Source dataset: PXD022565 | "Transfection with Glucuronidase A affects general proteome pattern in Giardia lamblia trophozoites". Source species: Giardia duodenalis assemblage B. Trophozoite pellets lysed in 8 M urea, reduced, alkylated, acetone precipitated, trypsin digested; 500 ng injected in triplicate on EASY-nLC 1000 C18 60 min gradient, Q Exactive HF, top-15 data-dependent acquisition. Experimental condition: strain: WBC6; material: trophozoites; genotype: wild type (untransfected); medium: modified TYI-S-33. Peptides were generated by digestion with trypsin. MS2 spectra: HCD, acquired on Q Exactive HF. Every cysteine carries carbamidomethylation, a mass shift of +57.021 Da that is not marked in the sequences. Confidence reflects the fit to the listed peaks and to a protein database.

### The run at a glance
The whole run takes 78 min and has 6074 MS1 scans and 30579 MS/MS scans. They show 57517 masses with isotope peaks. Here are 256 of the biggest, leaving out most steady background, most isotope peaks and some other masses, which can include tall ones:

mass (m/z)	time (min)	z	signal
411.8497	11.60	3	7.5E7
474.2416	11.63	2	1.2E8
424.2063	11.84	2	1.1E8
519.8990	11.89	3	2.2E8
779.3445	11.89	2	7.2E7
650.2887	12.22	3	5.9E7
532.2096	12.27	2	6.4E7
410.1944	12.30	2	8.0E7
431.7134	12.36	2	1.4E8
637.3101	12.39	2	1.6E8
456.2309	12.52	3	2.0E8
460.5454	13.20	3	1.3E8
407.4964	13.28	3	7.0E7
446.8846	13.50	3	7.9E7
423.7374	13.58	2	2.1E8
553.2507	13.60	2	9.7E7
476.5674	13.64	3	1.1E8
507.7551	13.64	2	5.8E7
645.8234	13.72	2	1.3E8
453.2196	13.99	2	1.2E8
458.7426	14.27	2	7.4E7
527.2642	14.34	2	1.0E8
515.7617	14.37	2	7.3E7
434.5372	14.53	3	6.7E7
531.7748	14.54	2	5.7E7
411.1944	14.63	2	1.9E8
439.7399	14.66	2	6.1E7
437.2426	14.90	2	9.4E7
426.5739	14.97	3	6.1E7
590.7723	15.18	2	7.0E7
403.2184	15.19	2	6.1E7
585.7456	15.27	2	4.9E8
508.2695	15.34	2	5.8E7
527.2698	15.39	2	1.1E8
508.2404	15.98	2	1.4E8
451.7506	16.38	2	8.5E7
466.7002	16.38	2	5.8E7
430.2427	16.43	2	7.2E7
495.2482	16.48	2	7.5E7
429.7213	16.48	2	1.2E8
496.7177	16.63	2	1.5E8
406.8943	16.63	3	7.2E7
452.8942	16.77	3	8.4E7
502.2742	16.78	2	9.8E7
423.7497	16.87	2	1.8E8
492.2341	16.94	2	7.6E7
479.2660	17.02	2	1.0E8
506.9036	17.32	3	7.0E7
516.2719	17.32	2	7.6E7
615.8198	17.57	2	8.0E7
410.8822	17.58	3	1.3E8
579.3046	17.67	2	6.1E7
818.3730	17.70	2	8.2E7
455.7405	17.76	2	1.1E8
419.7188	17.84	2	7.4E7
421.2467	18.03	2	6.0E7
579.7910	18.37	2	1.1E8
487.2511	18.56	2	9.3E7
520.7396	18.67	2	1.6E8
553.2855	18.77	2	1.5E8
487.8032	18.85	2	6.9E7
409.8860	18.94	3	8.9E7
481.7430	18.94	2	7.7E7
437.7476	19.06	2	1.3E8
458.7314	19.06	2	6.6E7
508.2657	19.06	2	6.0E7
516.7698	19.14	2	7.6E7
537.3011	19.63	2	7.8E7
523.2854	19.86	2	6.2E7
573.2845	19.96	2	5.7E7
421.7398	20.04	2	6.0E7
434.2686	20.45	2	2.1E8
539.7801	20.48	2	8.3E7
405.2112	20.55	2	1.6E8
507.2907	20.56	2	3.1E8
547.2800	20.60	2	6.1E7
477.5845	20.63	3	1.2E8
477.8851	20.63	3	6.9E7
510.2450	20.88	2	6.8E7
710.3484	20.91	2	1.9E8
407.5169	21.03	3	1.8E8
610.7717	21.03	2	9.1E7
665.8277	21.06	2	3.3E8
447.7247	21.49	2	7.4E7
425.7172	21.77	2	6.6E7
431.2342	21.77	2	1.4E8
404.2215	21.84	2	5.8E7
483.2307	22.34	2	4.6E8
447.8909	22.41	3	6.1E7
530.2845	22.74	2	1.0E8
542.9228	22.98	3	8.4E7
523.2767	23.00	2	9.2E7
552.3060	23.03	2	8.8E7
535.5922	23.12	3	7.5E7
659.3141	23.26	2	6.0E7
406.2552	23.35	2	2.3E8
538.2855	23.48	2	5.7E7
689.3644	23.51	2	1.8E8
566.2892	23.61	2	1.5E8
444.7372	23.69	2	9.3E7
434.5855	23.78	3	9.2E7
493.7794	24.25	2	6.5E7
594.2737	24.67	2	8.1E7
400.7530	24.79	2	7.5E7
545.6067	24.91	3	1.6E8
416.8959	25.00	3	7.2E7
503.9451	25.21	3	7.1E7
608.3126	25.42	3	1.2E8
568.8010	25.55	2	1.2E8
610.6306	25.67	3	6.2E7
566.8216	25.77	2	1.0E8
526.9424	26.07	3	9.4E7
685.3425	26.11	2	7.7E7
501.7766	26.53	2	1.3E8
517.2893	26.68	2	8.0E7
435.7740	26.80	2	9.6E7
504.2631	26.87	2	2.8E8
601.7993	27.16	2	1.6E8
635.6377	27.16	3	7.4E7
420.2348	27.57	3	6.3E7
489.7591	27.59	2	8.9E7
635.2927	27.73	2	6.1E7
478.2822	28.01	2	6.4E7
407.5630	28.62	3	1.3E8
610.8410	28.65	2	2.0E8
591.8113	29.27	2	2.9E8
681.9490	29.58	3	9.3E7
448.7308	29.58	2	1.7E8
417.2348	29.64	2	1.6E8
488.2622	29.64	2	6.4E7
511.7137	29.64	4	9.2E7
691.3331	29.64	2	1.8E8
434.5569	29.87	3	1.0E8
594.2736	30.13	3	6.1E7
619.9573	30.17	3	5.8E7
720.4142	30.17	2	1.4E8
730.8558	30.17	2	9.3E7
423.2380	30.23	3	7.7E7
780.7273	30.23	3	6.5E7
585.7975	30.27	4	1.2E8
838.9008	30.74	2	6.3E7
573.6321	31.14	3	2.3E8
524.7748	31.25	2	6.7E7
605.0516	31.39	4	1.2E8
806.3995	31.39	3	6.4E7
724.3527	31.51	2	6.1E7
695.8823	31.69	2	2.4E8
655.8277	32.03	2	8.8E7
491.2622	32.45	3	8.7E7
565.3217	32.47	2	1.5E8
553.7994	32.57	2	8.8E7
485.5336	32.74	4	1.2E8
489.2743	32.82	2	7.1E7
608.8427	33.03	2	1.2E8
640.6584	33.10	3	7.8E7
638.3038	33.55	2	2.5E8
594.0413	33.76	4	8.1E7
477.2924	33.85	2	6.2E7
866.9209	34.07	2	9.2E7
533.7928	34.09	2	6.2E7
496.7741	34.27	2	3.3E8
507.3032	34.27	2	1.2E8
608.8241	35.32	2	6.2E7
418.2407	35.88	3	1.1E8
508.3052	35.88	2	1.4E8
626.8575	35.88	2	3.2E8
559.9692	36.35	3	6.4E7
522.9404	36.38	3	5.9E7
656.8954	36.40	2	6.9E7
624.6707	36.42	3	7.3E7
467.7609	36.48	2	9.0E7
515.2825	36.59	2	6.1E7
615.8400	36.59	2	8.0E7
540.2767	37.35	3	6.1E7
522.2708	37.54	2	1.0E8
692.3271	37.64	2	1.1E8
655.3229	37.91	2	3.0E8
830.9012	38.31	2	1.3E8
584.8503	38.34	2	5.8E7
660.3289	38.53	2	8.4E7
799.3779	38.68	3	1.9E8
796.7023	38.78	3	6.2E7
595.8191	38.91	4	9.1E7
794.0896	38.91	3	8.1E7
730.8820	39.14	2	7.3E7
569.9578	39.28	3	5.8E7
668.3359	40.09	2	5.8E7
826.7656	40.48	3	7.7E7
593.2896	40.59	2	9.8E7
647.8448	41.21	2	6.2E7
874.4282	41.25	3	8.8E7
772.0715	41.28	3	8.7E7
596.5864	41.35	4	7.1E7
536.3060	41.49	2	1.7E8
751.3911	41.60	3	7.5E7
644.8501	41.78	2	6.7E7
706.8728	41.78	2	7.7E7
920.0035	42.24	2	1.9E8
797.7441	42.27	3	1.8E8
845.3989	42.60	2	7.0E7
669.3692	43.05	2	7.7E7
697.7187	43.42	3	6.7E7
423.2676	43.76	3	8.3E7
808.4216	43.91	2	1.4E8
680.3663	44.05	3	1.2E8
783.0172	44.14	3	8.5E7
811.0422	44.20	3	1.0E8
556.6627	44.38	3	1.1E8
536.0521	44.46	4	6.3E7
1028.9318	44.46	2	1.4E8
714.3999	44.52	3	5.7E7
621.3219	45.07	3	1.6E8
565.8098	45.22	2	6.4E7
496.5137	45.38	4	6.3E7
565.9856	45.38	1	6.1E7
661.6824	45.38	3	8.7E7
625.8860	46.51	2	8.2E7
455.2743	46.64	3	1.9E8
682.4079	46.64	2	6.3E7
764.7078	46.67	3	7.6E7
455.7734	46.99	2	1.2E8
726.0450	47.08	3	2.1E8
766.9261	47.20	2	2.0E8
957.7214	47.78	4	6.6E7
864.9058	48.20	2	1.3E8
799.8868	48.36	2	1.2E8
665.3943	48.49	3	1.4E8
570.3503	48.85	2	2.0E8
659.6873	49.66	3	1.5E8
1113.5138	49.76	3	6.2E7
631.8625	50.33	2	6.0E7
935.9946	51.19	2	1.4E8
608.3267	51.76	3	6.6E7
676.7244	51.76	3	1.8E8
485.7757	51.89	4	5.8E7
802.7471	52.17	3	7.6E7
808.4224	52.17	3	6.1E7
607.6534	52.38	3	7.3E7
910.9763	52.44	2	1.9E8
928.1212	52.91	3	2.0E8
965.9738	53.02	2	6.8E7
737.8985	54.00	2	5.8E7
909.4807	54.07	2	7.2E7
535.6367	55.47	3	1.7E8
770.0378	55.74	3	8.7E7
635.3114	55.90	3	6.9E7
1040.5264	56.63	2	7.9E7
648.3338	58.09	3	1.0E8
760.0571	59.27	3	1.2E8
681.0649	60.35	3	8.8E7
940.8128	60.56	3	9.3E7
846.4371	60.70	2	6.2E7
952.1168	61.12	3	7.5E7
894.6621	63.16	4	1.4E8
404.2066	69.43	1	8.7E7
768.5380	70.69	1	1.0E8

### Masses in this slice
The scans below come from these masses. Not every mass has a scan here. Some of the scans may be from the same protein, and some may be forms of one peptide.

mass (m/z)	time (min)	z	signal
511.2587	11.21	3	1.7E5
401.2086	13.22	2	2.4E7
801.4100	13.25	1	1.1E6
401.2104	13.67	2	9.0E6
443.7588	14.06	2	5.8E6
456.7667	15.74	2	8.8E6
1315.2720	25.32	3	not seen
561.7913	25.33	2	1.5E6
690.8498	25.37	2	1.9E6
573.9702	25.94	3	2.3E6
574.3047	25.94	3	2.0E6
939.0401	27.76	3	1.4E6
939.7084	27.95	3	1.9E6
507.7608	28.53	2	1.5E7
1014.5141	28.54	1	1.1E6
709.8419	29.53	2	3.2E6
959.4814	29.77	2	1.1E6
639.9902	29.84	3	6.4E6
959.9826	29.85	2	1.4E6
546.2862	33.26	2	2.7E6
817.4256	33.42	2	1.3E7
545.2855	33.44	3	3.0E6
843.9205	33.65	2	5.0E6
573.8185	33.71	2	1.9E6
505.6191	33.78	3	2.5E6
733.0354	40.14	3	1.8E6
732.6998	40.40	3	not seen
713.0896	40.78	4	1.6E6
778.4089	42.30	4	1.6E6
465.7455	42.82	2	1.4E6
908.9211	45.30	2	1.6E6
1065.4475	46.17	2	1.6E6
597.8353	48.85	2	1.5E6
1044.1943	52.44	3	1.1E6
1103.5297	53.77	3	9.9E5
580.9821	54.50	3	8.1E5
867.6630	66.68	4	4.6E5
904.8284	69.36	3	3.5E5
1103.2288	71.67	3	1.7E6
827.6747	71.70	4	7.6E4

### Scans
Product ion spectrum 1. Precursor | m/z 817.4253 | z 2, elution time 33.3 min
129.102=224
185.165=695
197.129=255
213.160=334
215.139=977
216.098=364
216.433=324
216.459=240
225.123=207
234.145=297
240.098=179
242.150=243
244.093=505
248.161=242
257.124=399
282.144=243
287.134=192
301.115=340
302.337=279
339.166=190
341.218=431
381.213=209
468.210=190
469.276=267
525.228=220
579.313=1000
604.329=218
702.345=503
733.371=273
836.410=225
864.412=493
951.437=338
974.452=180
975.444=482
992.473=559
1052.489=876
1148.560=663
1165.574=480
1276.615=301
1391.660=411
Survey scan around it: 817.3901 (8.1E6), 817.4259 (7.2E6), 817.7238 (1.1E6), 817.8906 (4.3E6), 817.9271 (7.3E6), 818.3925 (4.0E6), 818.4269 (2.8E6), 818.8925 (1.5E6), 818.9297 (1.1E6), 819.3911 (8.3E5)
Ion assignments: [(234.145, "y2"), (381.213, "y3"), (579.313, "y5"), (836.410, "y7"), (951.437, "y8"), (1052.489, "y9"), (1165.574, "y10"), (213.160, "b2"), (341.218, "b3"), (469.276, "b4"), (129.102, "y1-H2O"), (1276.615, "y11-NH3"), (702.345, "y12-H2O^2+"), (185.165, "a2"), (197.129, "internal-LT-H2O"), (215.139, "internal-LT"), (216.098, "internal-DQ-CO"), (242.150, "internal-LQ"), (244.093, "internal-DQ"), (257.124, "internal-QQ")]
Putative peptide: VLQQLTDQEPTFSK 99%
From: LSU ribosomal protein L5P/L11 (QR46_1042, A0A132NXX4)
Probable co-eluting peptide: EIGGEGVQMEQDLTK (2+, m/z 817.39): y2 248.161, y5 604.329, y6 733.371, y7 864.412, y8 992.473, y10 1148.560

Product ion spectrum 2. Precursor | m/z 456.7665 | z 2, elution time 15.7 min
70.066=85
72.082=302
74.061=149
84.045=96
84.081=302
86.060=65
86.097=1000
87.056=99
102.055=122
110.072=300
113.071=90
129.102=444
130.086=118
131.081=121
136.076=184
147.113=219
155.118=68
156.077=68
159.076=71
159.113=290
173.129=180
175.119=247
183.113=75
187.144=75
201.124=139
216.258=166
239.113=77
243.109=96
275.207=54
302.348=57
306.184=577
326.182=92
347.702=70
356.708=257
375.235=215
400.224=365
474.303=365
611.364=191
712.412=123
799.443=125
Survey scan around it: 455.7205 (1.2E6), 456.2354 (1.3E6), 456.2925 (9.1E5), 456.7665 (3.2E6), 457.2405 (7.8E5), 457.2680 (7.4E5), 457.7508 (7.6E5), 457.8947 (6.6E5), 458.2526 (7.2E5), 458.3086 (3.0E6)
Ion assignments: [(175.119, "y1"), (375.235, "y3"), (474.303, "y4"), (611.364, "y5"), (306.184, "y5^2+"), (712.412, "y6"), (356.708, "y6^2+"), (799.443, "y7"), (400.224, "y7^2+"), (201.124, "b2"), (347.702, "y6-H2O^2+"), (183.113, "b2-H2O"), (173.129, "a2"), (239.113, "internal-TH"), (72.082, "Imm-V"), (74.061, "Imm-T"), (86.097, "Imm-L/I"), (110.072, "Imm-H")]
Putative peptide: ISTHVTVR 99%
From: LSU ribosomal protein L5P/L11 (QR46_1042, A0A132NXX4)

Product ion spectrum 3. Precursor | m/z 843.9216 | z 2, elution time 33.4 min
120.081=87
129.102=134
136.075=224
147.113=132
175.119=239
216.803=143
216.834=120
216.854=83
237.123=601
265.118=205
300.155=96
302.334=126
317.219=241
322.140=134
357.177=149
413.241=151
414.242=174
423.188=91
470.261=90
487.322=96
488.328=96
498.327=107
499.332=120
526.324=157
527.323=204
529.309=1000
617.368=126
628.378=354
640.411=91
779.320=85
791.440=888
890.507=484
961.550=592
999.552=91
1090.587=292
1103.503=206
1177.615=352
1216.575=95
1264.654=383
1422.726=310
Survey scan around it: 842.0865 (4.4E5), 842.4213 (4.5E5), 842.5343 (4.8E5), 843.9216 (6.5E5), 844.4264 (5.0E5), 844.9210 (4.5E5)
Ion assignments: [(175.119, "y1"), (529.309, "y5"), (628.378, "y6"), (791.440, "y7"), (890.507, "y8"), (961.550, "y9"), (1090.587, "y10"), (1177.615, "y11"), (1264.654, "y12"), (1422.726, "y14"), (265.118, "b2"), (322.140, "b3"), (423.188, "b4"), (414.242, "y4-H2O"), (779.320, "b8-H2O"), (237.123, "a2"), (300.155, "internal-EAV"), (136.075, "Imm-Y")]
Putative peptide: TYGTSSEAVYVPSVAR 99%

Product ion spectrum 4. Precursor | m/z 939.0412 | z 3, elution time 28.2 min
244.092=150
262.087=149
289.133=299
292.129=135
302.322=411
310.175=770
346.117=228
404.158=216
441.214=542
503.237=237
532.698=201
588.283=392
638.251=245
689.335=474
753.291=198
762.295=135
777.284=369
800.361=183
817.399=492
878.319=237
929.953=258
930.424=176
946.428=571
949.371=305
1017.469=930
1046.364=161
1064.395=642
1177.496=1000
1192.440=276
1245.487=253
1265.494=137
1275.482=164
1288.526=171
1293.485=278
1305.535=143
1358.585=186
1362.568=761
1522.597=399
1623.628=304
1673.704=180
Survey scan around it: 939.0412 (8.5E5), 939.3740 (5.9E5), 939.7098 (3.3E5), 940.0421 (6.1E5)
Ion assignments: [(310.175, "y2"), (441.214, "y3"), (588.283, "y4"), (689.335, "y5"), (817.399, "y6"), (946.428, "y7"), (1017.469, "y8"), (1177.496, "y9"), (1305.535, "y10"), (1362.568, "y11"), (1522.597, "y12"), (1623.628, "y13"), (289.133, "b2"), (404.158, "b3"), (777.284, "b8"), (878.319, "b9"), (949.371, "b10"), (1064.395, "b11"), (532.698, "b11^2+"), (1192.440, "b12"), (1293.485, "b13"), (800.361, "y6-NH3"), (1288.526, "y10-NH3"), (753.291, "y12-NH3^2+"), (1046.364, "b11-H2O"), (1275.482, "b13-H2O"), (638.251, "b13-H2O^2+"), (1265.494, "a13"), (244.092, "internal-DQ"), (262.087, "internal-TC"), (346.117, "internal-CGQ")]
Putative peptide: CKDGSGGDTADQTCGQCAEQTFMYK 99%

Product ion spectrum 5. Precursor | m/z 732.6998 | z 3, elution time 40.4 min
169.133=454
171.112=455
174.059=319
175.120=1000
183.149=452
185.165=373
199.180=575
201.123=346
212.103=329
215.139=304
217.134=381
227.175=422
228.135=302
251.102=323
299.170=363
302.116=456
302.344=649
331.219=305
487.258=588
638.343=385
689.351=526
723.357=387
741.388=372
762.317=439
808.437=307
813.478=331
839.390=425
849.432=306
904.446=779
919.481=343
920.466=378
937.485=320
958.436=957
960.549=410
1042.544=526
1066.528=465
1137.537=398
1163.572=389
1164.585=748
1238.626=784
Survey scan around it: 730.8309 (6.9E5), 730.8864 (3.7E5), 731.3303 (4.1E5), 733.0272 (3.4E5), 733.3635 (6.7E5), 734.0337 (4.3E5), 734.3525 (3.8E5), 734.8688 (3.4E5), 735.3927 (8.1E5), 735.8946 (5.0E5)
Ion assignments: [(741.388, "y6"), (1042.544, "y9"), (920.466, "y17^2+"), (1137.537, "b12-NH3")]
Putative peptide: GNNAANPLESSVTTVSQLEHK 60%

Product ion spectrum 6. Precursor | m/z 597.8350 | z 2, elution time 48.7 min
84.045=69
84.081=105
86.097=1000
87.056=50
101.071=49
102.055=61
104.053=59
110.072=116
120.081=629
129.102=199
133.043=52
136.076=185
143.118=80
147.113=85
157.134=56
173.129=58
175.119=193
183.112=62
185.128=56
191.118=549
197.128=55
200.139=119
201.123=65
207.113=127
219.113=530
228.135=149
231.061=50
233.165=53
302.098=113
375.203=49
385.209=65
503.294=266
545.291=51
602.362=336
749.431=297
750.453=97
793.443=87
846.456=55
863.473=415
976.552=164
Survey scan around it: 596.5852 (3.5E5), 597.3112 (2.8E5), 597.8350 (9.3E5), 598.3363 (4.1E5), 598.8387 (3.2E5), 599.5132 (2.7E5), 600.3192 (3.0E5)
Ion assignments: [(175.119, "y1"), (503.294, "y4"), (602.362, "y5"), (749.431, "y6"), (863.473, "y7"), (976.552, "y8"), (219.113, "b2"), (191.118, "a2"), (173.129, "internal-VT-CO"), (183.112, "internal-VT-H2O"), (200.139, "internal-LN-CO"), (201.123, "internal-VT"), (228.135, "internal-LN"), (375.203, "internal-FLN"), (86.097, "Imm-L/I"), (87.056, "Imm-N"), (120.081, "Imm-F")]
Putative peptide: AFLNFVTNLR 99%

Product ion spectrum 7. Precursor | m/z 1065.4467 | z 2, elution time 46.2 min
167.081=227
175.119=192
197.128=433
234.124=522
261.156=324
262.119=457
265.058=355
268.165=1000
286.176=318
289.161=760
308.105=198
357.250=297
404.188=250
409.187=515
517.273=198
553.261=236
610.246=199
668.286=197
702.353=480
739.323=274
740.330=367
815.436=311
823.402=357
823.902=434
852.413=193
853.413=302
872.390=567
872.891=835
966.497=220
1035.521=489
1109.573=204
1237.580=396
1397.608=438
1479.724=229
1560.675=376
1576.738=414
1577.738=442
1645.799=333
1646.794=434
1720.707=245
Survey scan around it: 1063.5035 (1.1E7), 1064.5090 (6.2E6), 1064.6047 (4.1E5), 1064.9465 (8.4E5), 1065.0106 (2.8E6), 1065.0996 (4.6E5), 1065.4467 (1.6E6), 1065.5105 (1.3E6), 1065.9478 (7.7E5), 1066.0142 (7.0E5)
Ion assignments: [(175.119, "y1"), (289.161, "y2"), (404.188, "y3"), (517.273, "y4"), (702.353, "y6"), (815.436, "y7"), (1035.521, "y9"), (1237.580, "y11"), (1397.608, "y12"), (1560.675, "y13"), (1720.707, "y14"), (262.119, "b2"), (409.187, "b3"), (234.124, "a2")]
Putative peptide: NFFCYCSDGYINALDNR with an M+1 precursor 99%

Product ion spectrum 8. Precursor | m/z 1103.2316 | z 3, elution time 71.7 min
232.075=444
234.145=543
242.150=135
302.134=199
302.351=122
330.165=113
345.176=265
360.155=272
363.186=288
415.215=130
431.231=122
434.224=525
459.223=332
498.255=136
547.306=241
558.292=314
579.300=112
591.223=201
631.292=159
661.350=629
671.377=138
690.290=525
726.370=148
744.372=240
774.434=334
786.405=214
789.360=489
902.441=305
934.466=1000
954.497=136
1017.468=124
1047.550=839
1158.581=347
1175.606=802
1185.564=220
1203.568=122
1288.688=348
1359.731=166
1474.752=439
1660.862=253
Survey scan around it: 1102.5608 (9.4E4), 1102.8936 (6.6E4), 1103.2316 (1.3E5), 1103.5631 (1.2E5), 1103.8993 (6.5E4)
Ion assignments: [(234.145, "y2"), (363.186, "y3"), (434.224, "y4"), (547.306, "y5"), (661.350, "y6"), (774.434, "y7"), (934.466, "y8"), (1047.550, "y9"), (1175.606, "y10"), (1288.688, "y11"), (1359.731, "y12"), (1474.752, "y13"), (1660.862, "y15"), (232.075, "b2"), (591.223, "b5"), (690.290, "b6"), (789.360, "b7"), (902.441, "b8"), (1017.468, "b9"), (1203.568, "b11"), (345.176, "y3-H2O"), (459.223, "y8-NH3^2+"), (1158.581, "y10-NH3"), (579.300, "y10-H2O^2+"), (1185.564, "b11-H2O"), (242.150, "internal-IQ"), (302.134, "internal-DSV"), (330.165, "internal-ITD"), (360.155, "internal-PDF"), (415.215, "internal-VLDS"), (558.292, "internal-PDFVV"), (671.377, "internal-PDFVVL")]
Putative peptide: ACPDFVVLDSVITDISVDAIQLCINLAESK with an M+2 precursor 99%

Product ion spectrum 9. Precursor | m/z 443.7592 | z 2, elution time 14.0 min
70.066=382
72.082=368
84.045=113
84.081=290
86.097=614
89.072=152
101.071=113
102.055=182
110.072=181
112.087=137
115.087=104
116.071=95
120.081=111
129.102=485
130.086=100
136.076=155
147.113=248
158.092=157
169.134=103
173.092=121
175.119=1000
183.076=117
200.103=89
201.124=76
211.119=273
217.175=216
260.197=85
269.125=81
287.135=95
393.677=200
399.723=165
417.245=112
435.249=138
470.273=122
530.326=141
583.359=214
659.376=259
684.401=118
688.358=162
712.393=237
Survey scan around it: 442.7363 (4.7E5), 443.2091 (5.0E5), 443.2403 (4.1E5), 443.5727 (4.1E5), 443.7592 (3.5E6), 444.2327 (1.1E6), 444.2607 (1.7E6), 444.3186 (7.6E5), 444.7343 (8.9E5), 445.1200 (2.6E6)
Ion assignments: [(175.119, "y1"), (417.245, "y3"), (530.326, "y4"), (659.376, "y5"), (470.273, "b4"), (583.359, "b5"), (712.393, "b6"), (158.092, "y1-NH3"), (287.135, "y2-NH3"), (399.723, "y6-NH3^2+"), (211.119, "b2-NH3"), (684.401, "a6"), (435.249, "precursor-NH3^2+"), (84.045, "Imm-E-H2O"), (86.097, "Imm-L/I"), (102.055, "Imm-E"), (112.087, "Imm-R-NH3")]
Putative peptide: AREIIER 99%
From: LSU ribosomal protein L5P/L11 (QR46_1042, A0A132NXX4)

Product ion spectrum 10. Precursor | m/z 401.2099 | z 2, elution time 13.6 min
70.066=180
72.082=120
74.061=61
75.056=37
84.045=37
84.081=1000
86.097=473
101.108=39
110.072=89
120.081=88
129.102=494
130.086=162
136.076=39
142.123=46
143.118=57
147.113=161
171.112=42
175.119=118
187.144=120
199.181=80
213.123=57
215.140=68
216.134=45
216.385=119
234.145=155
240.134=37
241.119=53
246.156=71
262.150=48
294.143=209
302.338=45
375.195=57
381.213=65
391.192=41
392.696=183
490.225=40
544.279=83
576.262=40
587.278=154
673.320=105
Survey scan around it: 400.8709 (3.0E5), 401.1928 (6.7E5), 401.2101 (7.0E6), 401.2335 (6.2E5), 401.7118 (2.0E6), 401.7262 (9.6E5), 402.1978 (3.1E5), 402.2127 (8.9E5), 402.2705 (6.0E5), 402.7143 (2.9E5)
Ion assignments: [(175.119, "y1"), (246.156, "y2"), (375.195, "y3"), (490.225, "y4"), (587.278, "y5"), (294.143, "y5^2+"), (215.140, "b2"), (187.144, "a2"), (392.696, "precursor-NH3^2+"), (70.066, "Imm-P"), (74.061, "Imm-T"), (84.045, "Imm-E-H2O"), (86.097, "Imm-L/I")]
Putative peptide: ITPDEAR 99%
From: LSU ribosomal protein L5P/L11 (QR46_1042, A0A132NXX4)

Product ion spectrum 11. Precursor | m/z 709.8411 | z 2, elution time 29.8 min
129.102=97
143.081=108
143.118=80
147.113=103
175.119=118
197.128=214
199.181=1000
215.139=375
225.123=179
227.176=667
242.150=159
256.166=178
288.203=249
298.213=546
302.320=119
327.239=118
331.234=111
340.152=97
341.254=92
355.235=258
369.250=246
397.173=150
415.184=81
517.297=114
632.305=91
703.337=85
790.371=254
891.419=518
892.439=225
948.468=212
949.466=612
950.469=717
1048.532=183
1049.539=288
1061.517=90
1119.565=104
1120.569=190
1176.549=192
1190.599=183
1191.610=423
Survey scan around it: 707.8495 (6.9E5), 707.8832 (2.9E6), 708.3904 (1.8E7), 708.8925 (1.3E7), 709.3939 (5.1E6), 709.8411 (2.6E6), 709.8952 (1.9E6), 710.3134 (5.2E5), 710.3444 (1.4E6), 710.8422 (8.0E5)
Ion assignments: [(175.119, "y1"), (288.203, "y2"), (632.305, "y5"), (703.337, "y6"), (790.371, "y7"), (891.419, "y8"), (1061.517, "y10"), (1176.549, "y11"), (415.184, "b4"), (225.123, "b2-H2O"), (340.152, "b3-H2O"), (397.173, "b4-H2O"), (215.139, "a2")]
Putative peptide: EIDGLTSANDDLR 99%
Probable co-eluting peptide: IIAAVGGTTDADLAK (2+, m/z 708.39): y1 147.113, b2 227.176, b3 298.213, y3 331.234, b4 369.250, y5 517.297, y10 948.468

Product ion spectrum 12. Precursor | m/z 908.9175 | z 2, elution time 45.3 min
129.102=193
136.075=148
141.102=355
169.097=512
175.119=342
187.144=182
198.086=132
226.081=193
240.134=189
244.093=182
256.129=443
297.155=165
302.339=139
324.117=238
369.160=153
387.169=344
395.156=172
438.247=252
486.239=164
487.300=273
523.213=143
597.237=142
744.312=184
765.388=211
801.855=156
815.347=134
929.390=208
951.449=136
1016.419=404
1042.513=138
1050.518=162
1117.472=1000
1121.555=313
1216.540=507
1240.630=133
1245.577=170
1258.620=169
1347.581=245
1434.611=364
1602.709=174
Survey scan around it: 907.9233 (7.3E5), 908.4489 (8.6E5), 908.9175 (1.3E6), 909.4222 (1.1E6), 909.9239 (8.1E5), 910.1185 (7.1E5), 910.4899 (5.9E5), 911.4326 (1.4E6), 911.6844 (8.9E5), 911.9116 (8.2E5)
Ion assignments: [(175.119, "y1"), (597.237, "y4"), (744.312, "y5"), (815.347, "y6"), (929.390, "y7"), (1016.419, "y8"), (1117.472, "y9"), (1216.540, "y10"), (1347.581, "y11"), (1434.611, "y12"), (1602.709, "y14"), (801.855, "y14^2+"), (187.144, "a2"), (141.102, "internal-PA-CO"), (169.097, "internal-PA"), (256.129, "internal-PAS"), (387.169, "internal-PASM"), (486.239, "internal-PASMV")]
Putative peptide: LTPASMVTSNAFCFDR 99%

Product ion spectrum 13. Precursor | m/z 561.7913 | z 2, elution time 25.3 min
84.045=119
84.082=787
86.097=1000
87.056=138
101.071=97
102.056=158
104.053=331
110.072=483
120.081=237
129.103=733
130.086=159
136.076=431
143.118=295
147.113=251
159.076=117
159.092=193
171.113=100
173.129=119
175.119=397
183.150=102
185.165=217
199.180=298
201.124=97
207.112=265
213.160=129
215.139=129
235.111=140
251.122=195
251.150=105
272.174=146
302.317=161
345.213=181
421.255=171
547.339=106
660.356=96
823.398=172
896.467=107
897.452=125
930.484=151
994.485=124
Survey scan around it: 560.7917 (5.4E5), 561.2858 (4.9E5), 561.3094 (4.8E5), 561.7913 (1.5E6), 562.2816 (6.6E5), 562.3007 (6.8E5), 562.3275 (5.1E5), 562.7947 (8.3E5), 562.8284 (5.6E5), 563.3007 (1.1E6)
Ion assignments: [(147.113, "y1"), (345.213, "y3"), (660.356, "y6"), (235.111, "b2"), (129.103, "y1-H2O"), (130.086, "y1-NH3"), (207.112, "a2"), (84.045, "Imm-E-H2O"), (84.082, "Imm-K-NH3"), (86.097, "Imm-L/I"), (102.056, "Imm-E"), (136.076, "Imm-Y")]
Putative peptide: AYEVLSDPTK 90%

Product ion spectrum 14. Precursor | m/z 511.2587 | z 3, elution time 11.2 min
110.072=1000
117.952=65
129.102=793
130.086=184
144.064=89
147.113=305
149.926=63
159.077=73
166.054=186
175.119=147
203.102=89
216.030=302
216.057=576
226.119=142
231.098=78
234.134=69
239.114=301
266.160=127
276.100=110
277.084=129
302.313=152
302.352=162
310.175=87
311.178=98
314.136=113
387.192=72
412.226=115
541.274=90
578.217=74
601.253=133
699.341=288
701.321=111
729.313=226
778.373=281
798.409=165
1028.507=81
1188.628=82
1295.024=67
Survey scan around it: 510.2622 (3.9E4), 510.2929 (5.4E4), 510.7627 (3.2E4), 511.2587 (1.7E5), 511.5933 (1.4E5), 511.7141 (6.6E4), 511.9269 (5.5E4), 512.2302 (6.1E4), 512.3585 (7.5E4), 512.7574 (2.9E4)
Ion assignments: [(147.113, "y1"), (541.274, "y4"), (699.341, "y6"), (798.409, "y7"), (1028.507, "y9"), (239.114, "b2"), (129.102, "y1-H2O"), (130.086, "y1-NH3"), (110.072, "Imm-H")]
Putative peptide: HTHKTEVSAHQEK 98%

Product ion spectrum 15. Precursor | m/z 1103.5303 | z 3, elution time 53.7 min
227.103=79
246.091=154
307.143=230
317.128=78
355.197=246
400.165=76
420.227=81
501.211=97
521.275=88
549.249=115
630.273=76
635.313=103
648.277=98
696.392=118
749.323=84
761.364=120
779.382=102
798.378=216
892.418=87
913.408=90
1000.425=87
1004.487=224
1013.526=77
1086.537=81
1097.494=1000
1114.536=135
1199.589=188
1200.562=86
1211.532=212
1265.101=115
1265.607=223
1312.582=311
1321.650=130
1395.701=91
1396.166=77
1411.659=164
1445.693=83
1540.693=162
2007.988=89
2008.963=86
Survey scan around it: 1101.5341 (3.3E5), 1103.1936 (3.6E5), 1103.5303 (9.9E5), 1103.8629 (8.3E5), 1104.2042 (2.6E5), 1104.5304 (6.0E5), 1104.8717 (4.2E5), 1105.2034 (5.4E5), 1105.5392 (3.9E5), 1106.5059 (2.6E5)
Ion assignments: [(307.143, "y2"), (420.227, "y3"), (521.275, "y4"), (635.313, "y5"), (798.378, "y6"), (913.408, "y7"), (1000.425, "y8"), (1097.494, "y9"), (549.249, "y9^2+"), (1211.532, "y10"), (1312.582, "y11"), (1411.659, "y12"), (1540.693, "y13"), (2007.988, "y17"), (1004.487, "y17^2+"), (1114.536, "y19^2+"), (1199.589, "y21^2+"), (1265.101, "y22^2+"), (1321.650, "y23^2+"), (1445.693, "y25^2+"), (246.091, "b3"), (317.128, "b4"), (779.382, "b8"), (400.165, "b5-H2O"), (501.211, "b6-H2O"), (648.277, "b7-H2O"), (761.364, "b8-H2O"), (892.418, "b9-H2O"), (227.103, "internal-PE"), (355.197, "internal-PEK"), (696.392, "internal-PEKIEV"), (1265.607, "y22^2+ M+1")]
Putative peptide: GGMATTFLMGIGYPEKIEVTNPSDYNTLCK with an M+1 precursor 99%

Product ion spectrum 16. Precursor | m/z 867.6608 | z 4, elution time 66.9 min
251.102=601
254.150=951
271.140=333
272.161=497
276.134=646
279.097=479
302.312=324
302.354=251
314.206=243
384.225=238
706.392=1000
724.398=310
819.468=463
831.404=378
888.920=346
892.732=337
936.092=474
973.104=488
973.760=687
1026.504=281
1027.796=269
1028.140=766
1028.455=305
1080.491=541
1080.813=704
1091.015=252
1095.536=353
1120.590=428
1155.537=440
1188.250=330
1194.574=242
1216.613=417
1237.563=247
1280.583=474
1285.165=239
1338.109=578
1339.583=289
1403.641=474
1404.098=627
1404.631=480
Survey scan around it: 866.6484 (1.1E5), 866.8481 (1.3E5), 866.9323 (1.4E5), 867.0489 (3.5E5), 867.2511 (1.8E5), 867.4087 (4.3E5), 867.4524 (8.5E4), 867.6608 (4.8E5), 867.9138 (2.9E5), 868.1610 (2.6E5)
Ion assignments: [(831.404, "y14^2+"), (888.920, "y15^2+"), (1026.504, "y17^2+"), (1091.015, "y18^2+"), (1155.537, "y19^2+"), (1280.583, "y21^2+"), (1338.109, "y22^2+"), (1403.641, "y23^2+"), (936.092, "y23^3+"), (1027.796, "y25^3+"), (1080.491, "y27^3+"), (314.206, "b3"), (254.150, "internal-LSA-H2O"), (272.161, "internal-LSA")]
Putative peptide: ILSAFQMDSYEEFKDMVEQVICADVEGRR with an M+2 precursor 90%

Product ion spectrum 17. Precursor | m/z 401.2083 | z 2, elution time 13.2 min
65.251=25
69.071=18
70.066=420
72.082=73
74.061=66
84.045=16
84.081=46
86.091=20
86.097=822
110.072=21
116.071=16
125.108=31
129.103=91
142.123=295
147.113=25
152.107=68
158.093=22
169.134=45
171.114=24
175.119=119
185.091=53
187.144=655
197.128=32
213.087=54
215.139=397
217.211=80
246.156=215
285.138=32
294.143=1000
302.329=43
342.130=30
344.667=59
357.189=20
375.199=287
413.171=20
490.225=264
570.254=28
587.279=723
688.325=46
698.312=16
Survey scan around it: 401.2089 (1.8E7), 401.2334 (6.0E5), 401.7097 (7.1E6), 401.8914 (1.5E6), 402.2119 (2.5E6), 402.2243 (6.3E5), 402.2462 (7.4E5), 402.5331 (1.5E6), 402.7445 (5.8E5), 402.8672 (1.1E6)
Same precursor as scan 10 and at about the same time. Shared peaks include that scan's b2, y1, y2, y3, y4, y5 and y5^2+.
Ion assignments: [(175.119, "y1"), (246.156, "y2"), (375.199, "y3"), (490.225, "y4"), (587.279, "y5"), (294.143, "y5^2+"), (688.325, "y6"), (344.667, "y6^2+"), (215.139, "b2"), (158.093, "y1-NH3"), (357.189, "y3-H2O"), (570.254, "y5-NH3"), (285.138, "y5-H2O^2+"), (197.128, "b2-H2O"), (187.144, "a2"), (185.091, "internal-PD-CO"), (213.087, "internal-PD"), (342.130, "internal-PDE"), (70.066, "Imm-P"), (74.061, "Imm-T"), (84.045, "Imm-E-H2O"), (86.097, "Imm-L/I")]
Putative peptide: ITPDEAR 99%
From: LSU ribosomal protein L5P/L11 (QR46_1042, A0A132NXX4)

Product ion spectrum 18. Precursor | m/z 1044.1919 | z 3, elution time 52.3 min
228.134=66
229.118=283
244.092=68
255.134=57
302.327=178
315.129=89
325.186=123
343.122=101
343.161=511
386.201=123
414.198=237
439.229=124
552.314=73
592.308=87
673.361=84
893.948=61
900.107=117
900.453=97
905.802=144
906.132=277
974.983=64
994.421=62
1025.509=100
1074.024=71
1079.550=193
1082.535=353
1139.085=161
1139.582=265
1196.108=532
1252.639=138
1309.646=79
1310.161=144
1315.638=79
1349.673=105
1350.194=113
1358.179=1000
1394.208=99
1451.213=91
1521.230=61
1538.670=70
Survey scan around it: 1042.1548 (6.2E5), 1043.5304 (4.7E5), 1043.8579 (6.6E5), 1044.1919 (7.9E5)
Ion assignments: [(673.361, "y6"), (974.983, "y16^2+"), (1025.509, "y17^2+"), (1082.535, "y18^2+"), (1139.085, "y19^2+"), (1196.108, "y20^2+"), (1252.639, "y21^2+"), (1309.646, "y22^2+"), (1358.179, "y23^2+"), (229.118, "b2"), (343.161, "b3"), (414.198, "b4"), (1079.550, "b10"), (1074.024, "y18-NH3^2+"), (1349.673, "y23-NH3^2+"), (386.201, "a4"), (228.134, "internal-NI"), (244.092, "internal-EN"), (315.129, "internal-ENA"), (325.186, "internal-PNI"), (439.229, "internal-PNIN"), (552.314, "internal-PNINI"), (1139.582, "y19^2+ M+1")]
Putative peptide: VENAPNININTYTYLLTDYSRPSNLSR with an M+2 precursor 65% / VENAPN[+0.9840]ININTYTYLLTDYSRPSNLSR with an M+1 precursor 20%
Either deamidation, or the instrument picked a heavier isotope.

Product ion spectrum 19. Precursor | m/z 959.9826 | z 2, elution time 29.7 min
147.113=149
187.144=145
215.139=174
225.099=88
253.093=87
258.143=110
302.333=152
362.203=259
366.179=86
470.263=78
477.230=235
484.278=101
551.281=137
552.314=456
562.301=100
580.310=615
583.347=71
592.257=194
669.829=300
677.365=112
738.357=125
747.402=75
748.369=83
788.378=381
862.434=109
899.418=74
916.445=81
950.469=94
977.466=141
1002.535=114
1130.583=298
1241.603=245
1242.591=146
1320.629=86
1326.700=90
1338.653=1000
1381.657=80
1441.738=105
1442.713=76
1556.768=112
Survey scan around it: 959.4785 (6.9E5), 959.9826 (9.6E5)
Ion assignments: [(147.113, "y1"), (362.203, "y3"), (477.230, "y4"), (592.257, "y5"), (788.378, "y7"), (916.445, "y8"), (1241.603, "y11"), (1338.653, "y12"), (669.829, "y12^2+"), (738.357, "y13^2+"), (215.139, "b2"), (580.310, "b5"), (677.365, "b6"), (1002.535, "b9"), (1130.583, "b10"), (1326.700, "b12"), (1441.738, "b13"), (1556.768, "b14"), (258.143, "y2-NH3"), (899.418, "y8-NH3"), (1320.629, "y12-H2O"), (562.301, "b5-H2O"), (187.144, "a2"), (552.314, "a5"), (950.469, "precursor-H2O^2+"), (225.099, "internal-DH-CO"), (253.093, "internal-DH"), (366.179, "internal-LDH"), (551.281, "internal-PPVEQ")]
Putative peptide: TLLDHPPVEQPVDDSQK with an M+1 precursor 99%

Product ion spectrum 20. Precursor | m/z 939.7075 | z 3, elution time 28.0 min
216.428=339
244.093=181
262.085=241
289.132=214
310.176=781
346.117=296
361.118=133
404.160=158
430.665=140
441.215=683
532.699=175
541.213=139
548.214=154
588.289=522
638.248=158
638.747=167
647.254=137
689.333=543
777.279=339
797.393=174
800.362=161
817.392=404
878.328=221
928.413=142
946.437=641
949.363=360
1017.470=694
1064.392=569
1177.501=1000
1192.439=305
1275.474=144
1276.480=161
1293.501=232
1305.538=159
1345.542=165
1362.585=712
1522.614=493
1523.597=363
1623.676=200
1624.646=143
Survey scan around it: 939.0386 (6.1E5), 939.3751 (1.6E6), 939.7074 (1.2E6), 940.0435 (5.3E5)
Ion assignments: [(310.176, "y2"), (441.215, "y3"), (588.289, "y4"), (689.333, "y5"), (817.392, "y6"), (946.437, "y7"), (1017.470, "y8"), (1177.501, "y9"), (1362.585, "y11"), (1522.614, "y12"), (1623.676, "y13"), (289.132, "b2"), (404.160, "b3"), (548.214, "b5"), (777.279, "b8"), (878.328, "b9"), (949.363, "b10"), (1064.392, "b11"), (532.699, "b11^2+"), (1192.439, "b12"), (1293.501, "b13"), (647.254, "b13^2+"), (800.362, "y6-NH3"), (928.413, "y7-H2O"), (1345.542, "y11-NH3"), (430.665, "b9-H2O^2+"), (1275.474, "b13-H2O"), (1276.480, "b13-NH3"), (638.248, "b13-H2O^2+"), (638.747, "b13-NH3^2+"), (244.093, "internal-DQ"), (262.085, "internal-TC"), (346.117, "internal-CGQ"), (361.118, "internal-CAE")]
Putative peptide: CKDGSGGDTADQTCGQCAEQTFMYK with an M+2 precursor 99%

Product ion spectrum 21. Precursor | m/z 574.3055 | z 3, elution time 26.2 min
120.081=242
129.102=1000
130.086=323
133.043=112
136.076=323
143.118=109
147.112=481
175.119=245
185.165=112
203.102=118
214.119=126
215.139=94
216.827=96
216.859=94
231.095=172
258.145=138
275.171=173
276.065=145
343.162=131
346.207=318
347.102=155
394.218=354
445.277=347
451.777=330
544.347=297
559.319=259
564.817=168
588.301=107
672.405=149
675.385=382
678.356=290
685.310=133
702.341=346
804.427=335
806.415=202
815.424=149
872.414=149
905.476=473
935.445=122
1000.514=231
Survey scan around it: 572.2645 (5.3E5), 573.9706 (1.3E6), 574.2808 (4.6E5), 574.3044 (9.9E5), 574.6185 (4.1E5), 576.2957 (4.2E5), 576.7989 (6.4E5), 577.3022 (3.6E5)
Ion assignments: [(147.112, "y1"), (275.171, "y2"), (346.207, "y3"), (445.277, "y4"), (544.347, "y5"), (675.385, "y6"), (804.427, "y7"), (905.476, "y8"), (129.102, "b2^2+"), (588.301, "b5"), (702.341, "b6"), (815.424, "b7"), (130.086, "y1-NH3"), (258.145, "y2-NH3"), (685.310, "b6-NH3"), (343.162, "b6-NH3^2+"), (203.102, "internal-TE-CO"), (215.139, "internal-IT"), (231.095, "internal-TE")]
Putative peptide: KKTDDNITEMVVAQK with an M+1 precursor 99%

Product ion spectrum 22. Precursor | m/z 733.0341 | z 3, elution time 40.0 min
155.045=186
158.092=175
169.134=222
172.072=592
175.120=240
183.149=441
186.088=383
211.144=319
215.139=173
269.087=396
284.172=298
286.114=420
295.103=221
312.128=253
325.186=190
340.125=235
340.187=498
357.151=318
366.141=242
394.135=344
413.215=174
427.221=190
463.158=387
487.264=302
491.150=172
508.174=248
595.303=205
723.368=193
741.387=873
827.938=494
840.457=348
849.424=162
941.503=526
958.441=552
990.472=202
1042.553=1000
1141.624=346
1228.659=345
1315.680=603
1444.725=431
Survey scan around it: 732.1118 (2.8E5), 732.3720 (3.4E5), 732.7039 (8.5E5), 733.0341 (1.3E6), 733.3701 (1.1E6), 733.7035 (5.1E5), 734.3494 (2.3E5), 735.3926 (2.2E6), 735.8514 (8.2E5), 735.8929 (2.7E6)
Ion assignments: [(284.172, "y2"), (413.215, "y3"), (741.387, "y6"), (840.457, "y7"), (941.503, "y8"), (1042.553, "y9"), (1141.624, "y10"), (1228.659, "y11"), (1315.680, "y12"), (1444.725, "y13"), (827.938, "y15^2+"), (172.072, "b2"), (286.114, "b3"), (357.151, "b4"), (723.368, "y6-H2O"), (155.045, "b2-NH3"), (269.087, "b3-NH3"), (340.125, "b4-NH3"), (158.092, "internal-NA-CO"), (183.149, "internal-PL-CO"), (186.088, "internal-NA"), (211.144, "internal-PL"), (325.186, "internal-NPL"), (340.187, "internal-PLE"), (427.221, "internal-PLES")]
Putative peptide: GNNAANPLESSVTTVSQLEHK with an M+1 precursor 98%

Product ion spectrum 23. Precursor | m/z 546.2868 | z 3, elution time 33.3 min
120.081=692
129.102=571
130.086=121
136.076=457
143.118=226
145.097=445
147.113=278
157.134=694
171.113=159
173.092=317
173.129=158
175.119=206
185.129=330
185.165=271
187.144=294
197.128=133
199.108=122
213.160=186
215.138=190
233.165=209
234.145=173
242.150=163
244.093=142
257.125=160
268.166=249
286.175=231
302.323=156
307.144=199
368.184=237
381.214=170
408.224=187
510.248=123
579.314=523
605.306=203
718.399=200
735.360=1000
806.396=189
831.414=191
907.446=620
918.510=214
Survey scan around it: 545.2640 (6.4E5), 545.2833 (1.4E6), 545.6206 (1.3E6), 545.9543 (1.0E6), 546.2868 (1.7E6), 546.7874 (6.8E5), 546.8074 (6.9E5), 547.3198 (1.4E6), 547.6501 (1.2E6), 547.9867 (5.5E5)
Ion assignments: [(147.113, "y1"), (234.145, "y2"), (381.214, "y3"), (579.314, "y5"), (213.160, "b2"), (129.102, "y1-H2O"), (130.086, "y1-NH3"), (185.165, "a2"), (120.081, "Imm-F")]
Putative peptide: VLQQLTDQEPTFSK with an M+3 precursor 80%
From: LSU ribosomal protein L5P/L11 (QR46_1042, A0A132NXX4), if the peptide is right

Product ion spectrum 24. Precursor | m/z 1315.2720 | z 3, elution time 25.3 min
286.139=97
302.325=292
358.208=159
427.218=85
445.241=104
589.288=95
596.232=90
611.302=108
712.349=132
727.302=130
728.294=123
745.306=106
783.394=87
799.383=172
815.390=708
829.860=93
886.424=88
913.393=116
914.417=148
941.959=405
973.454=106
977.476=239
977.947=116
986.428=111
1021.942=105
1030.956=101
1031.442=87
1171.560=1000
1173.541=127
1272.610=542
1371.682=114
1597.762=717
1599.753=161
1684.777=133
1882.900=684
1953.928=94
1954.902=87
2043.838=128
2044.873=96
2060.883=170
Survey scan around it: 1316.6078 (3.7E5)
Ion assignments: [(358.208, "y3"), (445.241, "y4"), (589.288, "y6"), (815.390, "y8"), (886.424, "y9"), (973.454, "y10"), (1171.560, "y12"), (1272.610, "y13"), (1371.682, "y14"), (1597.762, "y16"), (799.383, "y16^2+"), (1684.777, "y17"), (1882.900, "y19"), (941.959, "y19^2+"), (1953.928, "y20"), (977.476, "y20^2+"), (1599.753, "y32^2+"), (745.306, "b8"), (829.860, "b17^2+"), (2060.883, "b21"), (1030.956, "b21^2+"), (1173.541, "b24^2+"), (727.302, "b8-H2O"), (728.294, "b8-NH3"), (986.428, "b20-H2O^2+"), (2043.838, "b21-NH3"), (1021.942, "b21-H2O^2+"), (286.139, "internal-PTS"), (427.218, "internal-PEVT"), (611.302, "internal-PTSPEV")]
Putative peptide: QAGGDTTNPKQDDTSAATTEAPTSPEVTPTSAPEGSSPNK with an M+1 precursor 90%

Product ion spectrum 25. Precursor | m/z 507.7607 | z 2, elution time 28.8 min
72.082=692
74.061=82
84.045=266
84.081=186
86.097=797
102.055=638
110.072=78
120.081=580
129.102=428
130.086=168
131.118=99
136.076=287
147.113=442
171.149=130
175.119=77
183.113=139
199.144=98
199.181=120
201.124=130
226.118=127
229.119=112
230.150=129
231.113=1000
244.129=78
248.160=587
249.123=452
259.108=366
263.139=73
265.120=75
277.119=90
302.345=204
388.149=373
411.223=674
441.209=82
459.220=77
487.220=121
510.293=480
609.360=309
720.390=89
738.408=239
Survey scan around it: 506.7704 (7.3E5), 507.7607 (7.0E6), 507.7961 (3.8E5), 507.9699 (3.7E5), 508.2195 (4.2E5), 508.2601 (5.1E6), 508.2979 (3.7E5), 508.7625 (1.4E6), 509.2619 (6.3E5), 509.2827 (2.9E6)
Ion assignments: [(147.113, "y1"), (248.160, "y2"), (411.223, "y3"), (510.293, "y4"), (609.360, "y5"), (738.408, "y6"), (277.119, "b2"), (129.102, "y1-H2O"), (130.086, "y1-NH3"), (230.150, "y2-H2O"), (720.390, "y6-H2O"), (259.108, "b2-H2O"), (388.149, "b3-H2O"), (487.220, "b4-H2O"), (102.055, "a1"), (249.123, "a2"), (171.149, "internal-VV-CO"), (199.144, "internal-VV"), (201.124, "internal-EV-CO"), (229.119, "internal-EV"), (263.139, "internal-VY"), (265.120, "internal-YT"), (72.082, "Imm-V"), (74.061, "Imm-T"), (84.045, "Imm-E-H2O"), (84.081, "Imm-K-NH3"), (120.081, "Imm-F"), (136.076, "Imm-Y")]
Putative peptide: EFEVVYTK 99%
From: LSU ribosomal protein L5P/L11 (QR46_1042, A0A132NXX4)

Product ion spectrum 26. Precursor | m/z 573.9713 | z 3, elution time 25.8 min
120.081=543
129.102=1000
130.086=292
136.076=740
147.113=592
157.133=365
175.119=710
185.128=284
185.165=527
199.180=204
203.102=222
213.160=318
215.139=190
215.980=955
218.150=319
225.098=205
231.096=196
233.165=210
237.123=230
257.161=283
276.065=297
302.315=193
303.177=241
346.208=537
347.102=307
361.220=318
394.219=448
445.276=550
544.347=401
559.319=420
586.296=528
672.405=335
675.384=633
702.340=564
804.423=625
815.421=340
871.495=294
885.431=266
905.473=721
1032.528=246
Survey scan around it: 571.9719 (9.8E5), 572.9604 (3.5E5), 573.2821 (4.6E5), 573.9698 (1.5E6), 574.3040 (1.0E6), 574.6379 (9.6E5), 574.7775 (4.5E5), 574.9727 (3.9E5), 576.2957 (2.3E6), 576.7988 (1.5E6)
Ion assignments: [(147.113, "y1"), (346.208, "y3"), (445.276, "y4"), (544.347, "y5"), (675.384, "y6"), (804.423, "y7"), (905.473, "y8"), (129.102, "b2^2+"), (702.340, "b6"), (815.421, "b7"), (130.086, "y1-NH3"), (257.161, "y2-H2O")]
Putative peptide: KKTDDNITEMVVAQK 99%

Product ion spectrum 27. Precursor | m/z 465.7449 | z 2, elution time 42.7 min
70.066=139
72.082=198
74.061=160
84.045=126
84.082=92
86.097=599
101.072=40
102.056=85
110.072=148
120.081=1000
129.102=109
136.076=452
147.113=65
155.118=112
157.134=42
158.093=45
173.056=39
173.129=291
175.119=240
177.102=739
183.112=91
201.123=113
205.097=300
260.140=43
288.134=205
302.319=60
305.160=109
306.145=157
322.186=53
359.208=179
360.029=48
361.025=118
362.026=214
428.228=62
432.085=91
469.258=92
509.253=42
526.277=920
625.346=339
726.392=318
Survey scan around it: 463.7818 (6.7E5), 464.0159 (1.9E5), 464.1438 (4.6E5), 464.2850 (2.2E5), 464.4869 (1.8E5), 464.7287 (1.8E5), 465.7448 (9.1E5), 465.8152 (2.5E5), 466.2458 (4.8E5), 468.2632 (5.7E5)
Ion assignments: [(175.119, "y1"), (322.186, "y2"), (469.258, "y3"), (526.277, "y4"), (625.346, "y5"), (726.392, "y6"), (205.097, "b2"), (306.145, "b3"), (158.093, "y1-NH3"), (305.160, "y2-NH3"), (509.253, "y4-NH3"), (428.228, "y7-H2O^2+"), (288.134, "b3-H2O"), (177.102, "a2"), (173.129, "internal-TV-CO"), (183.112, "internal-TV-H2O"), (201.123, "internal-TV"), (72.082, "Imm-V"), (74.061, "Imm-T"), (120.081, "Imm-F")]
Putative peptide: GFTVGFFR 99%

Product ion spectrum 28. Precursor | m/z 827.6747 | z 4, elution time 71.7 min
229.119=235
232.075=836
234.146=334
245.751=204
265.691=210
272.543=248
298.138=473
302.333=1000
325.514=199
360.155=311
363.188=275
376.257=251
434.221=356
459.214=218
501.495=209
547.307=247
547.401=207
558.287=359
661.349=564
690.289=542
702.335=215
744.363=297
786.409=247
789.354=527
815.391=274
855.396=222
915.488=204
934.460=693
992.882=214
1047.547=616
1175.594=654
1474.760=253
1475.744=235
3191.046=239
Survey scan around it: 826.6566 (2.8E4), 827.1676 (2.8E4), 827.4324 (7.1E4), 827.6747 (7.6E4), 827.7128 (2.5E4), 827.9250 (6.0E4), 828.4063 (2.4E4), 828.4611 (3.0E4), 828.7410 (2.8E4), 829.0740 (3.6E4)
Ion assignments: [(234.146, "y2"), (363.188, "y3"), (434.221, "y4"), (547.307, "y5"), (661.349, "y6"), (934.460, "y8"), (1047.547, "y9"), (1175.594, "y10"), (1474.760, "y13"), (232.075, "b2"), (690.289, "b6"), (789.354, "b7"), (229.119, "internal-LD"), (360.155, "internal-PDF"), (558.287, "internal-PDFVV")]
Putative peptide: ACPDFVVLDSVITDISVDAIQLCINLAESK with an M+2 precursor 90%

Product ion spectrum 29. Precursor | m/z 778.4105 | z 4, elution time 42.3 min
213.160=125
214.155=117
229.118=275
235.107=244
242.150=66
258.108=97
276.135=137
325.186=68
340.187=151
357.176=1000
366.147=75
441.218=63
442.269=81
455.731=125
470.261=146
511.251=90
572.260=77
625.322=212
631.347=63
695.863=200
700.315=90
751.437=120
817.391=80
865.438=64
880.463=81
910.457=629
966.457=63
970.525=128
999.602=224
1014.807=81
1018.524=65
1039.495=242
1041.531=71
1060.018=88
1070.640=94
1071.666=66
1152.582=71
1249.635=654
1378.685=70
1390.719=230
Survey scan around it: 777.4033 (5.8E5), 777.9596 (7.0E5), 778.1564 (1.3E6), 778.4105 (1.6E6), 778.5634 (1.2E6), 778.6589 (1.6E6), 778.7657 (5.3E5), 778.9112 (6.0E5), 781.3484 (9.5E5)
Ion assignments: [(441.218, "y3"), (572.260, "y4"), (700.315, "y5"), (910.457, "y7"), (455.731, "y7^2+"), (1039.495, "y8"), (1152.582, "y9"), (1249.635, "y10"), (625.322, "y10^2+"), (1378.685, "y11"), (229.118, "b2"), (357.176, "b3"), (470.261, "b4"), (511.251, "y8-H2O^2+"), (442.269, "a4"), (214.155, "internal-QI-CO"), (242.150, "internal-QI"), (258.108, "internal-EQ"), (325.186, "internal-PVQ"), (340.187, "internal-EPI")]
Putative peptide: VEQIPPVSEKLPVQDAEPIEPLQMHER with an M+2 precursor 90%

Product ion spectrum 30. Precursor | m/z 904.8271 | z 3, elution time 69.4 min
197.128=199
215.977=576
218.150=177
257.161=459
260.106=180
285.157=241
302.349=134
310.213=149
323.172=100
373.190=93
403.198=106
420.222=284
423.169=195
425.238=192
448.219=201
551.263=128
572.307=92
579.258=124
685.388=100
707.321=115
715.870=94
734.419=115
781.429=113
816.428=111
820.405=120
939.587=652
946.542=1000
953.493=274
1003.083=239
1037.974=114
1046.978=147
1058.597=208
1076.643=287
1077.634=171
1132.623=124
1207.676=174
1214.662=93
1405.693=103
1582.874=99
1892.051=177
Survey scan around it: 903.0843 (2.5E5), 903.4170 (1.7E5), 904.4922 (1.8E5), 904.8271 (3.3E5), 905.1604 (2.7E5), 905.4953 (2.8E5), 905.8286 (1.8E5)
Ion assignments: nothing assigned
Putative peptide: unidentified

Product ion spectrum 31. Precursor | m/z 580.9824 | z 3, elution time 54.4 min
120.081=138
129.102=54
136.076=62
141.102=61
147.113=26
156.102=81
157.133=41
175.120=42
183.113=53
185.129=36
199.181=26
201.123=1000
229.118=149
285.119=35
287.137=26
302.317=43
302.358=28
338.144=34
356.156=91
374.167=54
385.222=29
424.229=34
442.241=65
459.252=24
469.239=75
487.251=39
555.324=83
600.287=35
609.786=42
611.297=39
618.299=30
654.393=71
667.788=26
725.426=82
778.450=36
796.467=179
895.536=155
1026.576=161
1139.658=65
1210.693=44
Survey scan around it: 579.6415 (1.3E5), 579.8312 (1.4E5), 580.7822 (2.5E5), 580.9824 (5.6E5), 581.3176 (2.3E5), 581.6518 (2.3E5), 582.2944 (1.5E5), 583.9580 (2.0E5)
Ion assignments: [(147.113, "y1"), (385.222, "y3"), (442.241, "y4"), (555.324, "y5"), (654.393, "y6"), (725.426, "y7"), (796.467, "y8"), (895.536, "y9"), (1026.576, "y10"), (1139.658, "y11"), (1210.693, "y12"), (229.118, "b2"), (129.102, "y1-H2O"), (424.229, "y4-H2O"), (778.450, "y8-H2O"), (201.123, "a2"), (157.133, "internal-AL-CO"), (185.129, "internal-AL"), (287.137, "internal-GGTA")]
Putative peptide: DISGGTALMVAAVLGHTK 99%

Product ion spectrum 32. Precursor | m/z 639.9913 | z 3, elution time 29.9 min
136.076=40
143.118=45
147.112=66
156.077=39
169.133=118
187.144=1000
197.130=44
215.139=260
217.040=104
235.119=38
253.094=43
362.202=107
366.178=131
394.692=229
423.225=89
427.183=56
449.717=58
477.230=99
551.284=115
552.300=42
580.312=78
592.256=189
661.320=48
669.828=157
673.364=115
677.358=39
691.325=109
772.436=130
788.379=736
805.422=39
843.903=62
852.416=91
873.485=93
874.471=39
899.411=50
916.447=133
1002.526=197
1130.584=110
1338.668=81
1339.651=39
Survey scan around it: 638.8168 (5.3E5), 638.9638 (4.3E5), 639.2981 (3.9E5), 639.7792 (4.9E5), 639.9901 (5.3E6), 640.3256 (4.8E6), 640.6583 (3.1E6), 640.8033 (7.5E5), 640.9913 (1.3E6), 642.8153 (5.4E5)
Ion assignments: [(147.112, "y1"), (362.202, "y3"), (477.230, "y4"), (592.256, "y5"), (691.325, "y6"), (788.379, "y7"), (394.692, "y7^2+"), (916.447, "y8"), (1338.668, "y12"), (669.828, "y12^2+"), (852.416, "y15^2+"), (215.139, "b2"), (580.312, "b5"), (677.358, "b6"), (873.485, "b8"), (1002.526, "b9"), (1130.584, "b10"), (899.411, "y8-NH3"), (449.717, "y8-H2O^2+"), (661.320, "y12-NH3^2+"), (843.903, "y15-NH3^2+"), (197.130, "b2-H2O"), (187.144, "a2"), (235.119, "internal-HP"), (253.094, "internal-DH"), (366.178, "internal-LDH"), (423.225, "internal-PPVE"), (427.183, "internal-PVDD"), (551.284, "internal-PPVEQ")]
Putative peptide: TLLDHPPVEQPVDDSQK 99%

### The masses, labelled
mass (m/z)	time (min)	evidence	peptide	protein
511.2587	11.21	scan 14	HTHKTEVSAHQEK	-
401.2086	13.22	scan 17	ITPDEAR	LSU ribosomal protein L5P/L11 (A0A132NXX4)
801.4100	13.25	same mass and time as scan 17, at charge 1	ITPDEAR	LSU ribosomal protein L5P/L11 (A0A132NXX4)
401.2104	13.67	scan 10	ITPDEAR	LSU ribosomal protein L5P/L11 (A0A132NXX4)
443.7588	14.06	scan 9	AREIIER	LSU ribosomal protein L5P/L11 (A0A132NXX4)
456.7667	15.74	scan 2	ISTHVTVR	LSU ribosomal protein L5P/L11 (A0A132NXX4)
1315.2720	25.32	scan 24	QAGGDTTNPKQDDTSAATTEAPTSPEVTPTSAPEGSSPNK with an M+1 precursor	-
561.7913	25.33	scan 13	AYEVLSDPTK	-
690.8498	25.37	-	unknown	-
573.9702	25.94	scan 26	KKTDDNITEMVVAQK	-
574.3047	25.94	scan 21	KKTDDNITEMVVAQK with an M+1 precursor	-
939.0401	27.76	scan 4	CKDGSGGDTADQTCGQCAEQTFMYK	-
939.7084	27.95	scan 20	CKDGSGGDTADQTCGQCAEQTFMYK with an M+2 precursor	-
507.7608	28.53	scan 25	EFEVVYTK	LSU ribosomal protein L5P/L11 (A0A132NXX4)
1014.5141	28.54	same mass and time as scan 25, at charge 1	EFEVVYTK	LSU ribosomal protein L5P/L11 (A0A132NXX4)
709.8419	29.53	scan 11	EIDGLTSANDDLR	-
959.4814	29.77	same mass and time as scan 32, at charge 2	TLLDHPPVEQPVDDSQK	-
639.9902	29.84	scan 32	TLLDHPPVEQPVDDSQK	-
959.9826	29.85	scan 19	TLLDHPPVEQPVDDSQK with an M+1 precursor	-
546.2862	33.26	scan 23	VLQQLTDQEPTFSK with an M+3 precursor (uncertain)	LSU ribosomal protein L5P/L11 (A0A132NXX4), if the peptide is right
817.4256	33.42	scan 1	VLQQLTDQEPTFSK	LSU ribosomal protein L5P/L11 (A0A132NXX4)
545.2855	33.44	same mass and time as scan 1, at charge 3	VLQQLTDQEPTFSK	LSU ribosomal protein L5P/L11 (A0A132NXX4)
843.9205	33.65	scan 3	TYGTSSEAVYVPSVAR	-
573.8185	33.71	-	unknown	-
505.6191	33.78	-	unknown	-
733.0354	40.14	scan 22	GNNAANPLESSVTTVSQLEHK with an M+1 precursor	-
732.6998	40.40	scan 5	GNNAANPLESSVTTVSQLEHK (uncertain)	-
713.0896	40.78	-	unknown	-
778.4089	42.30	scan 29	VEQIPPVSEKLPVQDAEPIEPLQMHER with an M+2 precursor	-
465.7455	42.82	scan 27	GFTVGFFR	-
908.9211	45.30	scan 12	LTPASMVTSNAFCFDR	-
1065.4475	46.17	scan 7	NFFCYCSDGYINALDNR with an M+1 precursor	-
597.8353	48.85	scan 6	AFLNFVTNLR	-
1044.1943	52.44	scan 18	VENAPNININTYTYLLTDYSRPSNLSR with an M+2 precursor (uncertain)	-
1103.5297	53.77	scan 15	GGMATTFLMGIGYPEKIEVTNPSDYNTLCK with an M+1 precursor	-
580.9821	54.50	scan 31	DISGGTALMVAAVLGHTK	-
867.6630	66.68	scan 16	ILSAFQMDSYEEFKDMVEQVICADVEGRR with an M+2 precursor	-
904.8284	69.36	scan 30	unknown	-
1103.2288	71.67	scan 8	ACPDFVVLDSVITDISVDAIQLCINLAESK with an M+2 precursor	-
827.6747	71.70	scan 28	ACPDFVVLDSVITDISVDAIQLCINLAESK with an M+2 precursor	-

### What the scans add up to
- Scans 1, 2, 9, 10, 17 and 25: 5 peptides of LSU ribosomal protein L5P/L11 (QR46_1042, A0A132NXX4). These scans cover residues 36-49, 65-72, 76-82, 154-160 and 166-173 of its 173 residues. Scan 23 may belong here too.